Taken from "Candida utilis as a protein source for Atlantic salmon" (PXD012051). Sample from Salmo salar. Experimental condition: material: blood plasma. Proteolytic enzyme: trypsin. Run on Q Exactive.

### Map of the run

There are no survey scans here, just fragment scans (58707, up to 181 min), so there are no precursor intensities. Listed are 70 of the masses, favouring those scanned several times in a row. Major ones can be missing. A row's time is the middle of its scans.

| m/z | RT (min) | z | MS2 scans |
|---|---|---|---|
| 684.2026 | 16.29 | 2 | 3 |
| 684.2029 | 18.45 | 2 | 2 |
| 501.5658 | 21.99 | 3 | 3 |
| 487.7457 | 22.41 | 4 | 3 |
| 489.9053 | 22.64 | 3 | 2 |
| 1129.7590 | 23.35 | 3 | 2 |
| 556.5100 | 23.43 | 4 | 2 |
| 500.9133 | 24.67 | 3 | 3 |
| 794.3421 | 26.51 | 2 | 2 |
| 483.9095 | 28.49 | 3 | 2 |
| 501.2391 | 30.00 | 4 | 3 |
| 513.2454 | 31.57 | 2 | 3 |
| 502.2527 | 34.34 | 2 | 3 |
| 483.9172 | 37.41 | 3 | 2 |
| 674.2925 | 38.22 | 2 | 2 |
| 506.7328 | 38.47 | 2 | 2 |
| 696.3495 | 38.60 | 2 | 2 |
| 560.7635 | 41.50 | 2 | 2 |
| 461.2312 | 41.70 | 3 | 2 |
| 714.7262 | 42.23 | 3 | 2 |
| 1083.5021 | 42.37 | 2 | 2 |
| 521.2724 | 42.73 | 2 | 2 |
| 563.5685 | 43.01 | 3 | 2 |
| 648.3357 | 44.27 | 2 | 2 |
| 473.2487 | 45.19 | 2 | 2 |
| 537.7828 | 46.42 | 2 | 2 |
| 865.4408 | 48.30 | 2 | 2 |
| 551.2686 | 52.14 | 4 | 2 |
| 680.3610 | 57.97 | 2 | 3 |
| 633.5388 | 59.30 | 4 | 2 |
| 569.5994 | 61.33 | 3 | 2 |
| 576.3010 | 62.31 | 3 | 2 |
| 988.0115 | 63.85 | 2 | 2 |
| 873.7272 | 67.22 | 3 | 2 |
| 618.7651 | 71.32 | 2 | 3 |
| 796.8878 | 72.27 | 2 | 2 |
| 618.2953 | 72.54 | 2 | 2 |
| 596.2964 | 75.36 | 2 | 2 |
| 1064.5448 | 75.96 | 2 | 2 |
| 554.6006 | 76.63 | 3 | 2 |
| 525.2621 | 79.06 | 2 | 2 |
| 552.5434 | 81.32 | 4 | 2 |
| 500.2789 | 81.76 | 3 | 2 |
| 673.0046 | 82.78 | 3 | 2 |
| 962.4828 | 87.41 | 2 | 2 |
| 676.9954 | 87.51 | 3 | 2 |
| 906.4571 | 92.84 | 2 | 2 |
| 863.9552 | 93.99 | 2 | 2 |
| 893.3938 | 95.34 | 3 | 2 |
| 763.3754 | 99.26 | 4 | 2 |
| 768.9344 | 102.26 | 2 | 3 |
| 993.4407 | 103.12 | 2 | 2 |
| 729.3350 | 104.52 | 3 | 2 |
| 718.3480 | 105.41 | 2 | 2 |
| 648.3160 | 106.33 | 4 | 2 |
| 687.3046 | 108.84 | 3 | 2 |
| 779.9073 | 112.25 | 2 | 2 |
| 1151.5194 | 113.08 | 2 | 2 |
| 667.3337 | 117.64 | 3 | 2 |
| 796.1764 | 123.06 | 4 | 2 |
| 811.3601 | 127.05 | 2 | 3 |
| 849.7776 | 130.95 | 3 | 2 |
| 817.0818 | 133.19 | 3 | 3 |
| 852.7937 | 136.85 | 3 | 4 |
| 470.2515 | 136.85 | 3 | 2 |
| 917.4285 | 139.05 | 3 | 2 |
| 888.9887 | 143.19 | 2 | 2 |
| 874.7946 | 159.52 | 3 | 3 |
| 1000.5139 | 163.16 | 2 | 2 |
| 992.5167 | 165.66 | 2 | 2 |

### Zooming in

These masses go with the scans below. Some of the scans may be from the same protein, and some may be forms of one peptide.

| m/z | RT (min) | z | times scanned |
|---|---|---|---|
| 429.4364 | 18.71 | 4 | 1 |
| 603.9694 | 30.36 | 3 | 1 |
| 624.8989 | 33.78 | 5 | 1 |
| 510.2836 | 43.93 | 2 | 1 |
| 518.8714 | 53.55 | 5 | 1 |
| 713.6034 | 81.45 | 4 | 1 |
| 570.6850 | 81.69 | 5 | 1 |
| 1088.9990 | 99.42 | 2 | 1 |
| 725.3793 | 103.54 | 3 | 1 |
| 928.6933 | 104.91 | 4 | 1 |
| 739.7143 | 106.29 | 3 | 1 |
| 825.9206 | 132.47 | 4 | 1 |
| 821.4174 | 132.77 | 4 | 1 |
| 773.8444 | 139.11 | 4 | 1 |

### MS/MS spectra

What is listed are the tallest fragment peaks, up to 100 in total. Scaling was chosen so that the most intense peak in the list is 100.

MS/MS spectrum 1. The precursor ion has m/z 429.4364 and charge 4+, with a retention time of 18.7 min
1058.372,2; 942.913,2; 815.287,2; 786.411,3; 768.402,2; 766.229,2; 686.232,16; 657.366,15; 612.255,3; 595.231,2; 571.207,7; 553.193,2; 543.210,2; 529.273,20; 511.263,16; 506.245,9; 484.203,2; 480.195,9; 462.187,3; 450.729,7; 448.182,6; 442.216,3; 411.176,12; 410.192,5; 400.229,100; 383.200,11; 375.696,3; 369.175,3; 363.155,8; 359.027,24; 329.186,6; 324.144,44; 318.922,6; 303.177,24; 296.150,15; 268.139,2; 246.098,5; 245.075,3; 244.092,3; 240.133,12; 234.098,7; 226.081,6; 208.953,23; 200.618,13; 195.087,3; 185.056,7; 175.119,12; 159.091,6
Peptide call: HWSC[Carbamidomethyl]DENEKEPGAR 99%
Source protein: Alpha-2-HS-glycoprotein 1 (ahsg1, A0A1S3KKE9)
Explained peaks:
- 400.23: y4
- 324.14: b2
- 303.18: y3
- 529.27: y5
- 686.23: b5
- 511.26: y5-H2O
- 657.37: y6
- 296.15: a2
- 200.62: y4++
- 411.18: b3
- 175.12: y1
- 383.20: y4-NH3
- 506.25: y9-H2O++
- 450.73: y8++
- 571.21: b4
- 226.08: int EN-H2O
- 329.19: y6++
- 159.09: W immonium
- 245.08: int DE
- 244.09: int EN
- 442.22: y8-NH3++
- 786.41: y7
- 553.19: b4-H2O
- 1058.37: b8
- 543.21: a4
- 768.40: y7-H2O

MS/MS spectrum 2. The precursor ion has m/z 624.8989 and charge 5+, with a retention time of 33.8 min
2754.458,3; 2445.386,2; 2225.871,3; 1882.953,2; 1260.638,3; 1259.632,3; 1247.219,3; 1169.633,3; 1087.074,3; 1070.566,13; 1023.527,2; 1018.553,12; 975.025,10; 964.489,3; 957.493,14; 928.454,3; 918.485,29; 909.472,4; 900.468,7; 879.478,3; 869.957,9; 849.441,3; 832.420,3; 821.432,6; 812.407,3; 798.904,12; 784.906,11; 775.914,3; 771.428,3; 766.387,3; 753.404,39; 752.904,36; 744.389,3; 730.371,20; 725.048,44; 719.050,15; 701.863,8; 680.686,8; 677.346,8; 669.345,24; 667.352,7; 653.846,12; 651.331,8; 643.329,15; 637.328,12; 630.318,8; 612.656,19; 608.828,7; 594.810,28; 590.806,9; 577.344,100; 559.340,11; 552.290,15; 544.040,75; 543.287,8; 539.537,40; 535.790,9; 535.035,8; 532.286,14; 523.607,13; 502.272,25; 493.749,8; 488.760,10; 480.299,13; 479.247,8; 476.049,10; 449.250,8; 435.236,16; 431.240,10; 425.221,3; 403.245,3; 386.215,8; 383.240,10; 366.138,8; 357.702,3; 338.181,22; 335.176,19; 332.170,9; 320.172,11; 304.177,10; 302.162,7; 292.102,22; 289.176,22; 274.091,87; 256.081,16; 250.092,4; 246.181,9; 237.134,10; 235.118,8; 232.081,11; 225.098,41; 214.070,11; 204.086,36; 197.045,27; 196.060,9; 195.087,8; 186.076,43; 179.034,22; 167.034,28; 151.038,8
Peptide call: HSLPPHPTHVLGEGHPPHVK and O-linked sugar of composition HexNAc1Hex1NeuAc2 (+947.323 Da), position not fixed by the fragments 90%
Source protein: Alpha-2-HS-glycoprotein 1 (ahsg1, A0A1S3KKE9)
Explained peaks:
- 577.34: y5
- 274.09: ox NeuAc-H2O
- 544.04: Y0++++
- 725.05: Y0+++
- 186.08: ox HexNAc-H2O
- 225.10: b2
- 753.40: y14++ M+1
- 752.90: y14++
- 204.09: ox HexNAc
- 918.49: y17++
- 594.81: Y1++++
- 502.27: y14+++
- 669.35: b6
- 292.10: ox NeuAc
- 289.18: y5++
- 338.18: b3
- 730.37: b14++
- 335.18: b6++
- 612.66: y17+++
- 435.24: b4
- 552.29: b10++
- 643.33: b18+++
- 957.49: y9
- 532.29: b5
- 1070.57: y10
- 480.30: y4
- 653.85: y12++
- 798.90: b15++
- 1018.55: y19++
- 320.17: b3-H2O
- 383.24: y3
- 476.05: Y1^5
- 975.03: y18++
- 237.13: int HV
- 431.24: int PPHV
- 869.96: y16++
- 332.17: int PPH
- 246.18: y2
- 535.79: y10++
- 651.33: b6-H2O
- 386.22: y7++
- 235.12: int PH
- 493.75: b9-H2O++
- 701.86: b13++
- 366.14: ox HexHexNAc
- 479.25: y9++
- 543.29: b10-H2O++
- 195.09: int GH
- 608.83: b11++
- 900.47: y8
- 821.43: y15++
- 909.47: y17-H2O++
- 1169.63: y11
- 964.49: b18++
- 766.39: b7
- 771.43: y7
- 1087.07: Y0++
- 849.44: b8-H2O
- 744.39: y14-NH3++
- 357.70: y6++
- 425.22: b8-H2O++

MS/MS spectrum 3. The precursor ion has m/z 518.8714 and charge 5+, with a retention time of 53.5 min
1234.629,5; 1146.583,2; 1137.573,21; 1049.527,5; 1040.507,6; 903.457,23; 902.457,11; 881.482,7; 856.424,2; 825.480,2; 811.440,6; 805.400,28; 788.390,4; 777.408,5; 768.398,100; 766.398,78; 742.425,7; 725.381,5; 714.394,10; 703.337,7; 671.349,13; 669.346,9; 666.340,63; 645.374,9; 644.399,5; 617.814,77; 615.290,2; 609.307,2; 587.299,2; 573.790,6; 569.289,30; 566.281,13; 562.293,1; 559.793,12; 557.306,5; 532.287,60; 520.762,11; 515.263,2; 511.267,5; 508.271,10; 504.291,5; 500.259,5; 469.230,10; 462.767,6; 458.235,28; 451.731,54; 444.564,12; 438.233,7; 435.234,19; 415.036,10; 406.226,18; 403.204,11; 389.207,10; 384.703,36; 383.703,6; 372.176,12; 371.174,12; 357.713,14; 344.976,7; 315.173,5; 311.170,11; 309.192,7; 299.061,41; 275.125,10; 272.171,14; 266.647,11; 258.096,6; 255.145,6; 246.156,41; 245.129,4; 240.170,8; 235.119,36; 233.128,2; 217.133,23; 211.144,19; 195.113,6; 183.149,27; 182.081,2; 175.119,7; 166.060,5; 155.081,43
Peptide call: IPPSIHPLC[Carbamidomethyl]PFPPPHHPHPYPR 99%
Source protein: Alpha-2-HS-glycoprotein 1 (ahsg1, A0A1S3KKE9)
Explained peaks:
- 766.40: y6
- 617.81: y10++
- 666.34: y11++
- 532.29: y4
- 235.12: int HP
- 569.29: y9++
- 183.15: a2
- 217.13: int PF-CO
- 903.46: y7
- 1137.57: y9
- 435.23: y3
- 211.14: b2
- 272.17: y2
- 566.28: int PPPHH
- 444.56: y11+++
- 372.18: int PHH
- 371.17: int PLC[Carbamidomethyl]
- 520.76: y8++
- 266.65: y4++
- 469.23: int PPHH
- 508.27: b9++
- 275.13: int HH
- 669.35: y5
- 645.37: b6
- 742.43: b7
- 703.34: int PPHHPH
- 175.12: y1
- 383.70: y6++
- 255.15: y2-NH3
- 195.11: int PP
- 1040.51: y8
- 1234.63: y10
- 245.13: int PF
- 515.26: precursor-H2O^5

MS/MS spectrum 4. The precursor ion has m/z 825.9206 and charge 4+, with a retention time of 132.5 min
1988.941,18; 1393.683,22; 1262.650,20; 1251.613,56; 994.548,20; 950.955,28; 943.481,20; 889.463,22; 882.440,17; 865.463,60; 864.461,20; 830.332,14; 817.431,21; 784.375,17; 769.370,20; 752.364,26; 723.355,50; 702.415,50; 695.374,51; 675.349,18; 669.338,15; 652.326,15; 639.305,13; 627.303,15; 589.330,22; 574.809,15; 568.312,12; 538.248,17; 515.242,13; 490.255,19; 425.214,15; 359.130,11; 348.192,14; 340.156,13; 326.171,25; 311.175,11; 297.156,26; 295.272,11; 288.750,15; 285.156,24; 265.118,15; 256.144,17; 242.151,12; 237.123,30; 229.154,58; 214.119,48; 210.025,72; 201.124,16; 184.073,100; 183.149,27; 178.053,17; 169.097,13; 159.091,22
Peptide call: VNPIDETLPAQNIDIQQM[Oxidation]GGPWYLVNAASK picked at isotope +2 75%; alternatively VNPIDETLP[Oxidation]AQNIDIQQMGGPWYLVNAASK picked at isotope +2 10%
Source protein: Complement component C8 gamma chain (CO8G, B9EM38)
Explained peaks for the leading candidate:
- 702.42: y7
- 214.12: b2
- 237.12: y5-NH3++
- 297.16: int PAQ
- 326.17: int PID
- 285.16: int VNA
- 589.33: y6
- 159.09: W immonium
- 1262.65: y12
- 769.37: b7
- 490.26: y5
- 574.81: y10++
- 639.31: int PAQNID
- 311.18: b3

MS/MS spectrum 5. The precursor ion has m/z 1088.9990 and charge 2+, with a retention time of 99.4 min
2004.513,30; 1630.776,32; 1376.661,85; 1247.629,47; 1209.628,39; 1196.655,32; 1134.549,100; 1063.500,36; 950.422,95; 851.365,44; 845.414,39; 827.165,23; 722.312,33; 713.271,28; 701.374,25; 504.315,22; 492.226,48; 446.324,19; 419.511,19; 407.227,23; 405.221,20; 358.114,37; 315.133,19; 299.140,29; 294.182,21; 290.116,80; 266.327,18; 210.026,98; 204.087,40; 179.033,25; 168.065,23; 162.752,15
Peptide call: TGMYYNAELAIVETEC[Carbamidomethyl]NAK 99%
Source protein: Alpha-2-HS-glycoprotein 1 (ahsg1, A0A1S3KKE9)
Explained peaks:
- 1134.55: y10
- 950.42: y8
- 1376.66: y12
- 290.12: b3
- 492.23: y4
- 1247.63: y11
- 851.37: y7
- 1063.50: y9
- 722.31: y6
- 713.27: b6-NH3

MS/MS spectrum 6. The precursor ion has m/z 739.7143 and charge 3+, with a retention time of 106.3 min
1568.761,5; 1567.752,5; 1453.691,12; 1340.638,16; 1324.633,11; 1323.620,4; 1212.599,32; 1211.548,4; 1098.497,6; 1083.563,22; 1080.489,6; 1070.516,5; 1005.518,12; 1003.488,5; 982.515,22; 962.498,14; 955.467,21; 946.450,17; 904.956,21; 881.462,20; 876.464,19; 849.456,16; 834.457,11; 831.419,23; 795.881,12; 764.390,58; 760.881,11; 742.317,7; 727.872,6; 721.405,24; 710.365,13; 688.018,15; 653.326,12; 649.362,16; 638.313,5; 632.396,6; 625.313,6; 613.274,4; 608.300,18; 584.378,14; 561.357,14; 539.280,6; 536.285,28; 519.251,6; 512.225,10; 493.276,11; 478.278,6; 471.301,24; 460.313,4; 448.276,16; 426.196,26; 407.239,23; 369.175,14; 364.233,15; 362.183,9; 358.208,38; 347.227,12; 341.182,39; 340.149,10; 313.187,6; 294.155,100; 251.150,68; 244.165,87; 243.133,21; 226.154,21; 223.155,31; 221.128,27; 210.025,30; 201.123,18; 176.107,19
Peptide call: [Carbamyl]-LHLELDLQETTC[Carbamidomethyl]HIINPK 85%
Source protein: Alpha-2-HS-glycoprotein 1 (ahsg1, A0A1S3KKE9)
Explained peaks:
- 294.16: b2
- 244.17: y2
- 251.15: int HL
- 764.39: b6
- 341.18: y3-NH3
- 358.21: y3
- 1212.60: y10
- 223.16: int HL-CO
- 536.29: b4
- 471.30: y4
- 407.24: b3
- 982.52: y8
- 1083.56: y9
- 226.15: y2-H2O
- 243.13: int LE
- 881.46: y7
- 1340.64: y11
- 649.36: b5
- 364.23: int HII
- 962.50: y16++
- 584.38: y5
- 1005.52: b8
- 493.28: int HLEL
- 512.23: int TC[Carbamidomethyl]HI
- 478.28: int HIIN
- 1568.76: y13
- 1323.62: y11-NH3

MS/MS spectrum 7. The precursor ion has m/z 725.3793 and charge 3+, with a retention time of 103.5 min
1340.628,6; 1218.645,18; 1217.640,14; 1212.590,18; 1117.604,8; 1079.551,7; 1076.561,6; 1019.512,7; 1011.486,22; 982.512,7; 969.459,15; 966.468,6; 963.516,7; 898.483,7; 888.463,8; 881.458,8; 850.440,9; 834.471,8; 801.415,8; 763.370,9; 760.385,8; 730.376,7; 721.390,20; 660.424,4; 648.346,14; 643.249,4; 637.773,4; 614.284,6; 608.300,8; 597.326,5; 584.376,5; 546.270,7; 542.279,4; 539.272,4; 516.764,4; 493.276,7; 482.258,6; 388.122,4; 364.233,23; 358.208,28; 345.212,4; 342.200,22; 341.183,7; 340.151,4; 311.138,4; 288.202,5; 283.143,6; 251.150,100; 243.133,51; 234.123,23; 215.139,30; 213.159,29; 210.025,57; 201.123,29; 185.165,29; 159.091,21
Compared with scan 6, the neutral mass is about 43.01 Da lighter. The peaks in common include that scan's y3, y5, y7 and y8. Shifted by that mass: scan 6's b2 to 251.15, b3 to 364.23, b4 to 493.28, b6 to 721.39.
Peptide call: LHLELDLQETTC[Carbamidomethyl]HIINPK 99%
Source protein: Alpha-2-HS-glycoprotein 1 (ahsg1, A0A1S3KKE9)
Explained peaks:
- 251.15: b2
- 358.21: y3
- 364.23: b3
- 342.20: int LDL
- 721.39: b6
- 881.46: y7
- 834.47: b7
- 982.51: y8
- 493.28: b4
- 341.18: y3-NH3
- 584.38: y5
- 542.28: y9++

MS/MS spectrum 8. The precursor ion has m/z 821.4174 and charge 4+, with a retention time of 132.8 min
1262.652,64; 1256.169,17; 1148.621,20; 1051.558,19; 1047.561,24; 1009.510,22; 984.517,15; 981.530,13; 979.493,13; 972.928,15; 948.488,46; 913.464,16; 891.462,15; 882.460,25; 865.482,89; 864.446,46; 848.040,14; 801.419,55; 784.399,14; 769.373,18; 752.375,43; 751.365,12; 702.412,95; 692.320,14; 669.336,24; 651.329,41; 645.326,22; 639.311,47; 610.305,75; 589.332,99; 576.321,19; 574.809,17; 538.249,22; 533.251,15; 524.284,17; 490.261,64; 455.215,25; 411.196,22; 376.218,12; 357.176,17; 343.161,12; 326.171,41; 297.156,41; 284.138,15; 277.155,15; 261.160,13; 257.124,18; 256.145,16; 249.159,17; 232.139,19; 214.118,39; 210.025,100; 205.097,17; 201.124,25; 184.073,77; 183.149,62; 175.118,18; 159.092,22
Peptide call: VNPIDETLPAQNIDIQQMGGPWYLVNAASK 90%
Source protein: Complement component C8 gamma chain (CO8G, B9EM38)
Explained peaks:
- 589.33: y6
- 702.41: y7
- 865.48: y8
- 490.26: y5
- 1262.65: y12
- 639.31: int PAQNID
- 864.45: b8-H2O
- 752.38: y14-H2O++
- 326.17: int PID
- 297.16: int PAQ
- 214.12: b2
- 455.22: int PIDE
- 882.46: b8
- 159.09: W immonium
- 411.20: int PAQN
- 1148.62: y10
- 1051.56: y9
- 257.12: int NAA
- 769.37: b7
- 524.28: int PAQNI
- 574.81: y10++
- 357.18: int DIQ
- 979.49: b9
- 343.16: int NID
- 751.37: b7-H2O
- 376.22: y4

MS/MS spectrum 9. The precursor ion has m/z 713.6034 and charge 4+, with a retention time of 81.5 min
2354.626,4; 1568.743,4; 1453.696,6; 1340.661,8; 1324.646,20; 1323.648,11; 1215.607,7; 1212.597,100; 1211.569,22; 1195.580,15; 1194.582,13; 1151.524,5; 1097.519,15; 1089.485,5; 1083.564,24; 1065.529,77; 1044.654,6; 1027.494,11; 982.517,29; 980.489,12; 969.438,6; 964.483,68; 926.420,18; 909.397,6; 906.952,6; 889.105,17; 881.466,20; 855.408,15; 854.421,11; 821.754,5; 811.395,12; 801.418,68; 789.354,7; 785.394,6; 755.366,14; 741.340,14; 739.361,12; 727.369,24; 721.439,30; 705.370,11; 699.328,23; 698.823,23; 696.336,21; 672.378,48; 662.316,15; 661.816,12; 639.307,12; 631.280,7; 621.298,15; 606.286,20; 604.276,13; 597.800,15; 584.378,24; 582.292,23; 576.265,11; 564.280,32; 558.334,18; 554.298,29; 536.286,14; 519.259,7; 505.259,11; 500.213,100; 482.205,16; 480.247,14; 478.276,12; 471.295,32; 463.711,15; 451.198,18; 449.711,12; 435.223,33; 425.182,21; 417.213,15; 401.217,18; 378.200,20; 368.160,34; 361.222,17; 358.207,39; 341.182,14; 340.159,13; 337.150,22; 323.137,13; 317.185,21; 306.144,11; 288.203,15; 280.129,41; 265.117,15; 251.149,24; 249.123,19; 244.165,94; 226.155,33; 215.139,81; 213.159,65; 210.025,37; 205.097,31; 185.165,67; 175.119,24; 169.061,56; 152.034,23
Peptide call: GQSDC[Carbamidomethyl]KLHLELDLQETTC[Carbamidomethyl]HIINPK picked at isotope +2 99%
Source protein: Alpha-2-HS-glycoprotein 1 (ahsg1, A0A1S3KKE9)
Explained peaks:
- 1212.60: y10
- 244.17: y2
- 169.06: b2-NH3
- 358.21: y3
- 226.16: y2-H2O
- 471.30: y4
- 721.44: y6
- 982.52: y8
- 584.38: y5
- 1083.56: y9
- 727.37: y12++
- 699.33: b12++ M+1
- 698.82: b12++
- 1324.65: y11-NH3 M+1
- 881.47: y7
- 926.42: b8
- 361.22: y6++
- 1195.58: y10-NH3
- 463.71: b8++
- 597.80: y10-H2O++
- 662.32: y11-NH3++
- 341.18: y3-NH3
- 755.37: b13++
- 1194.58: y10-H2O
- 478.28: int HIIN
- 576.27: b10-NH3++
- 1323.65: y11-NH3
- 1340.66: y11
- 789.35: b7
- 909.40: b8-NH3
- 1151.52: b10-NH3
- 1568.74: y13

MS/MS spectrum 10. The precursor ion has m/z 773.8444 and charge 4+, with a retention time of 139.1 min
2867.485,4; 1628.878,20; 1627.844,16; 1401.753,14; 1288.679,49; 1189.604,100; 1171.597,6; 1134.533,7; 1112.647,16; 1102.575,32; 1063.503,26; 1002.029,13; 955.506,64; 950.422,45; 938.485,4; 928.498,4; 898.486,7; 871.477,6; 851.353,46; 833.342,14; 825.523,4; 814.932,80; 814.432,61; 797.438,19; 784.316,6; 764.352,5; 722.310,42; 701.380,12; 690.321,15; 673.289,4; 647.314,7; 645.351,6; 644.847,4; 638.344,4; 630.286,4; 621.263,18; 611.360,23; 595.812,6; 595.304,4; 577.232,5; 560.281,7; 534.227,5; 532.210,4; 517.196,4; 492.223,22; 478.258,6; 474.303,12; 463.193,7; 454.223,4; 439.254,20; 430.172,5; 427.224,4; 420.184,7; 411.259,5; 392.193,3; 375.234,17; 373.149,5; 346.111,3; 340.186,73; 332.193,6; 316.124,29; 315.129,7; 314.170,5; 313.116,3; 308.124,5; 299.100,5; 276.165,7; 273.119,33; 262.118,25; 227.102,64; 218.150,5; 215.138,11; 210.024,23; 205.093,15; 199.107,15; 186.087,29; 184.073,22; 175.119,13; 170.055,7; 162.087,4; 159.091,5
Peptide call: ITSGYMMMTGMYYNAELAIVETEC[Carbamidomethyl]NAK picked at isotope +1 80%; alternatively ITSGYMMMTGMYYN[Deamidated]AELAIVETEC[Carbamidomethyl]NAK 10%
Source protein: Alpha-2-HS-glycoprotein 1 (ahsg1, A0A1S3KKE9)
Explained peaks for the leading candidate:
- 851.35: y7
- 950.42: y8
- 722.31: y6
- 1063.50: y9
- 492.22: y4
- 621.26: y5
- 833.34: y7-H2O
- 215.14: b2
- 1134.53: y10
- 332.19: y3
- 218.15: y2

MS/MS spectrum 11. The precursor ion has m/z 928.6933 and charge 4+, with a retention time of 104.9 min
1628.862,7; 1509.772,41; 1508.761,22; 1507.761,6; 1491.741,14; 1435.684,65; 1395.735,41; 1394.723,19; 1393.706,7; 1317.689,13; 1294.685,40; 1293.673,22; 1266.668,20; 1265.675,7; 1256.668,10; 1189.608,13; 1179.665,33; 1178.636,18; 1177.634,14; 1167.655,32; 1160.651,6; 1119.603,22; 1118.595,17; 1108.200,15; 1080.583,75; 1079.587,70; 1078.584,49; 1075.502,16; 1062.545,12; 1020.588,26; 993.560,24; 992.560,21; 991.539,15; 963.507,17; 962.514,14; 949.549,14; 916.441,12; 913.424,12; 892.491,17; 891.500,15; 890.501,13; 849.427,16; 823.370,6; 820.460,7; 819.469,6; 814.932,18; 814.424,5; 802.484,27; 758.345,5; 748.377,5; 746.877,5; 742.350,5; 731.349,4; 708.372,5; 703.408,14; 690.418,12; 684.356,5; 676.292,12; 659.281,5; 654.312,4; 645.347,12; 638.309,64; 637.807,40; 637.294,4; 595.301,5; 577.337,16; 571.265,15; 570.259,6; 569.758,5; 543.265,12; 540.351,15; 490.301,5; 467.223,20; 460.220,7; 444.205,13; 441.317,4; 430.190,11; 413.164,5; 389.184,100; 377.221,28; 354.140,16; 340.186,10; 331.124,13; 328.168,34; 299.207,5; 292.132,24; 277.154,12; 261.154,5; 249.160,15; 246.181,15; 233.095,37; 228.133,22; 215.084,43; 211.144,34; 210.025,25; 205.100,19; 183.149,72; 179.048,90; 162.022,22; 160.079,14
Peptide call: KGLGLAYVFAFPNYSHC[Carbamidomethyl]ESVDKDHVIN[Deamidated]C[Carbamidomethyl]VPIC[Carbamidomethyl] picked at isotope +1 40%; alternatively KGLGLAYVFAFPNYSHC[Carbamidomethyl]ESVDKDHVINC[Carbamidomethyl]VPIC[Carbamidomethyl] picked at isotope +2 30%; alternatively KGLGLAYVFAFPN[Deamidated]YSHC[Carbamidomethyl]ESVDKDHVINC[Carbamidomethyl]VPIC[Carbamidomethyl] picked at isotope +1 15%
Source protein: Complement component C8 gamma chain (CO8G, B9EM38)
Explained peaks for the leading candidate:
- 389.18: y3
- 179.05: y1
- 1167.66: b11
- 802.48: b8
- 1020.59: b10
- 292.13: y2
- 814.93: b15++
- 1108.20: b29+++
- 540.35: b6
- 949.55: b9
- 703.41: b7
- 1628.86: b15
- 299.21: b3

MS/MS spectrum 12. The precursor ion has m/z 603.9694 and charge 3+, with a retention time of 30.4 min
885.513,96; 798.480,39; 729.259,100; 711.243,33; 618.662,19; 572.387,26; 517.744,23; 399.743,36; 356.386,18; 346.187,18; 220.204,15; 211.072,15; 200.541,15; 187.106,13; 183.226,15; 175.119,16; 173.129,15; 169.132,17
Peptide call: HSC[Carbamidomethyl]NTEPVSPEK[Carbamidomethyl]IVR 40%
Source protein: Alpha-2-HS-glycoprotein 1 (ahsg1, A0A1S3KKE9), if the peptide is right
Explained peaks:
- 729.26: b6
- 885.51: y7
- 798.48: y6
- 399.74: y6++
- 711.24: b6-H2O
- 572.39: y4
- 175.12: y1
- 187.11: int VS

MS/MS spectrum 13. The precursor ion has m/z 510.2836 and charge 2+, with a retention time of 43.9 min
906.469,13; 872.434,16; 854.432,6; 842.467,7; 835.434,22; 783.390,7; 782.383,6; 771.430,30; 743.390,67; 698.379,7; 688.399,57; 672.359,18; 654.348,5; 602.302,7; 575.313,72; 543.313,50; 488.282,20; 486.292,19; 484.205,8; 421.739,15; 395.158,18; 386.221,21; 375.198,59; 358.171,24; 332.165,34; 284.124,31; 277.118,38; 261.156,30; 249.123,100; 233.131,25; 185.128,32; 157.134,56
Peptide call: LAM[Oxidation]LSINNK 99%
Source protein: Alpha-2-HS-glycoprotein 1 (ahsg1, A0A1S3KKE9)
Explained peaks:
- 575.31: y5
- 375.20: y3
- 688.40: y6
- 157.13: a2
- 332.17: b3
- 185.13: b2
- 261.16: y2
- 358.17: y3-NH3
- 835.43: y7
- 488.28: y4
- 906.47: y8
- 842.47: y8-CH4SO
Probable second peptide in the scan: FEAEGPEIK (2+), giving b2 277.12, y4 486.29, y5 543.31, y6 672.36, y7 743.39, y8 872.43

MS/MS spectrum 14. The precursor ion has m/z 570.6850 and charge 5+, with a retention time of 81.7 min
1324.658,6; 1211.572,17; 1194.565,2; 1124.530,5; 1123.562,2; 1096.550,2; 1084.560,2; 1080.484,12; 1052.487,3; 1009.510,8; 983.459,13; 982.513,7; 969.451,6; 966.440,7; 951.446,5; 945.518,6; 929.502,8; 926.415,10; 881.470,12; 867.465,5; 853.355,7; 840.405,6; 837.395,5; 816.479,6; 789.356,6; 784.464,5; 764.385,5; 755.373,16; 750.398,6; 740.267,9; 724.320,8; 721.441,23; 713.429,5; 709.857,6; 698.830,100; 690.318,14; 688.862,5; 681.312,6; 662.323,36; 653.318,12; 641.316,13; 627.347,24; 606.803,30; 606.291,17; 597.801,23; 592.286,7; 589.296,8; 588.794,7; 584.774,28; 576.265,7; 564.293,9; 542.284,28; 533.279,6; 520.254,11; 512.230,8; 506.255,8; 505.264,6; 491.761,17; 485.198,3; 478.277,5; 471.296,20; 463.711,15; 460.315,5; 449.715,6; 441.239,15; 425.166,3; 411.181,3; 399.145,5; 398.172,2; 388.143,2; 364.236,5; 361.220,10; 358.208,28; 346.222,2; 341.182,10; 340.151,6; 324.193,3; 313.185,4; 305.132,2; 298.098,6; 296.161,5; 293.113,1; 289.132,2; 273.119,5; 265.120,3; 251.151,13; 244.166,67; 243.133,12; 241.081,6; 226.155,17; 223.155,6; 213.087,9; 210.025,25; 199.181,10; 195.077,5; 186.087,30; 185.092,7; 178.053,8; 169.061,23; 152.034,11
Compared with scan 7, this peptide measures about 675.27 Da heavier. The peaks in common include scan 7's y3, y7, y8 and y9++. Shifted by that mass: that scan's b2 to 926.42 (b8 here).
Peptide call: GQSDC[Carbamidomethyl]KLHLELDLQETTC[Carbamidomethyl]HIINPK 99%
Source protein: Alpha-2-HS-glycoprotein 1 (ahsg1, A0A1S3KKE9)
Explained peaks:
- 698.83: b12++
- 244.17: y2
- 662.32: y11-NH3++
- 186.09: b2
- 606.80: y10++
- 358.21: y3
- 542.28: y9++
- 584.77: b10++
- 597.80: y10-H2O++
- 169.06: b2-NH3
- 721.44: y6
- 471.30: y4
- 226.16: y2-H2O
- 491.76: y8++
- 755.37: b13++
- 463.71: b8++
- 441.24: y7++
- 690.32: b12-NH3++
- 251.15: int LH
- 641.32: b11++
- 243.13: int LE
- 881.47: y7
- 520.25: b9++
- 361.22: y6++
- 341.18: y3-NH3
- 926.42: b8
- 512.23: int TC[Carbamidomethyl]HI
- 576.27: b10-NH3++
- 982.51: y8
- 298.10: int C[Carbamidomethyl]H
- 789.36: b7
- 223.16: int LH-CO
- 533.28: y9-H2O++
- 399.15: int TC[Carbamidomethyl]H
- 478.28: int HIIN
- 273.12: b3
- 364.24: int LHL
- 411.18: int C[Carbamidomethyl]HI
- 388.14: b4
- 289.13: int C[Carbamidomethyl]K

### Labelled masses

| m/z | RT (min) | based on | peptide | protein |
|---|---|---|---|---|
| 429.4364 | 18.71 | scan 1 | HWSC[Carbamidomethyl]DENEKEPGAR | ahsg1 |
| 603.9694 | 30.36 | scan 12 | HSC[Carbamidomethyl]NTEPVSPEK[Carbamidomethyl]IVR (only a guess) | ahsg1, if the peptide is right |
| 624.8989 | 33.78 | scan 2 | HSLPPHPTHVLGEGHPPHVK with O-linked sugar of composition HexNAc1Hex1NeuAc2 (+947.323 Da); the site is not settled | ahsg1 |
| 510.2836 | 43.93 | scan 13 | LAM[Oxidation]LSINNK | ahsg1 |
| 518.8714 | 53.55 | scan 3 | IPPSIHPLC[Carbamidomethyl]PFPPPHHPHPYPR | ahsg1 |
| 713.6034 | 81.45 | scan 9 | GQSDC[Carbamidomethyl]KLHLELDLQETTC[Carbamidomethyl]HIINPK picked at isotope +2 | ahsg1 |
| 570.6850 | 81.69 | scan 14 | GQSDC[Carbamidomethyl]KLHLELDLQETTC[Carbamidomethyl]HIINPK | ahsg1 |
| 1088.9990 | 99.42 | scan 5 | TGMYYNAELAIVETEC[Carbamidomethyl]NAK | ahsg1 |
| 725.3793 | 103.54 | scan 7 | LHLELDLQETTC[Carbamidomethyl]HIINPK | ahsg1 |
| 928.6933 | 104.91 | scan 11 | KGLGLAYVFAFPNYSHC[Carbamidomethyl]ESVDKDHVIN[Deamidated]C[Carbamidomethyl]VPIC[Carbamidomethyl] picked at isotope +1 (uncertain) | CO8G |
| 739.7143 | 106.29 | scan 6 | [Carbamyl]-LHLELDLQETTC[Carbamidomethyl]HIINPK | ahsg1 |
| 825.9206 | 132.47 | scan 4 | VNPIDETLPAQNIDIQQM[Oxidation]GGPWYLVNAASK picked at isotope +2 (site uncertain) | CO8G |
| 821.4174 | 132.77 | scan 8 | VNPIDETLPAQNIDIQQMGGPWYLVNAASK | CO8G |
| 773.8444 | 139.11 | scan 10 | ITSGYMMMTGMYYNAELAIVETEC[Carbamidomethyl]NAK picked at isotope +1 (uncertain) | ahsg1 |

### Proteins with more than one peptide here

- Scans 1, 2, 3, 5, 6, 7, 9, 10, 13 and 14: 8 peptides of Alpha-2-HS-glycoprotein 1 (ahsg1, A0A1S3KKE9). These scans cover residues 33-55, 75-98, 192-218, 346-367 and 377-396 of its 397 residues. Scan 12 may belong here too.
- Scans 4, 8 and 11: 2 peptides of Complement component C8 gamma chain (CO8G, B9EM38). These scans cover residues 44-73 and 190-221 of its 221 residues.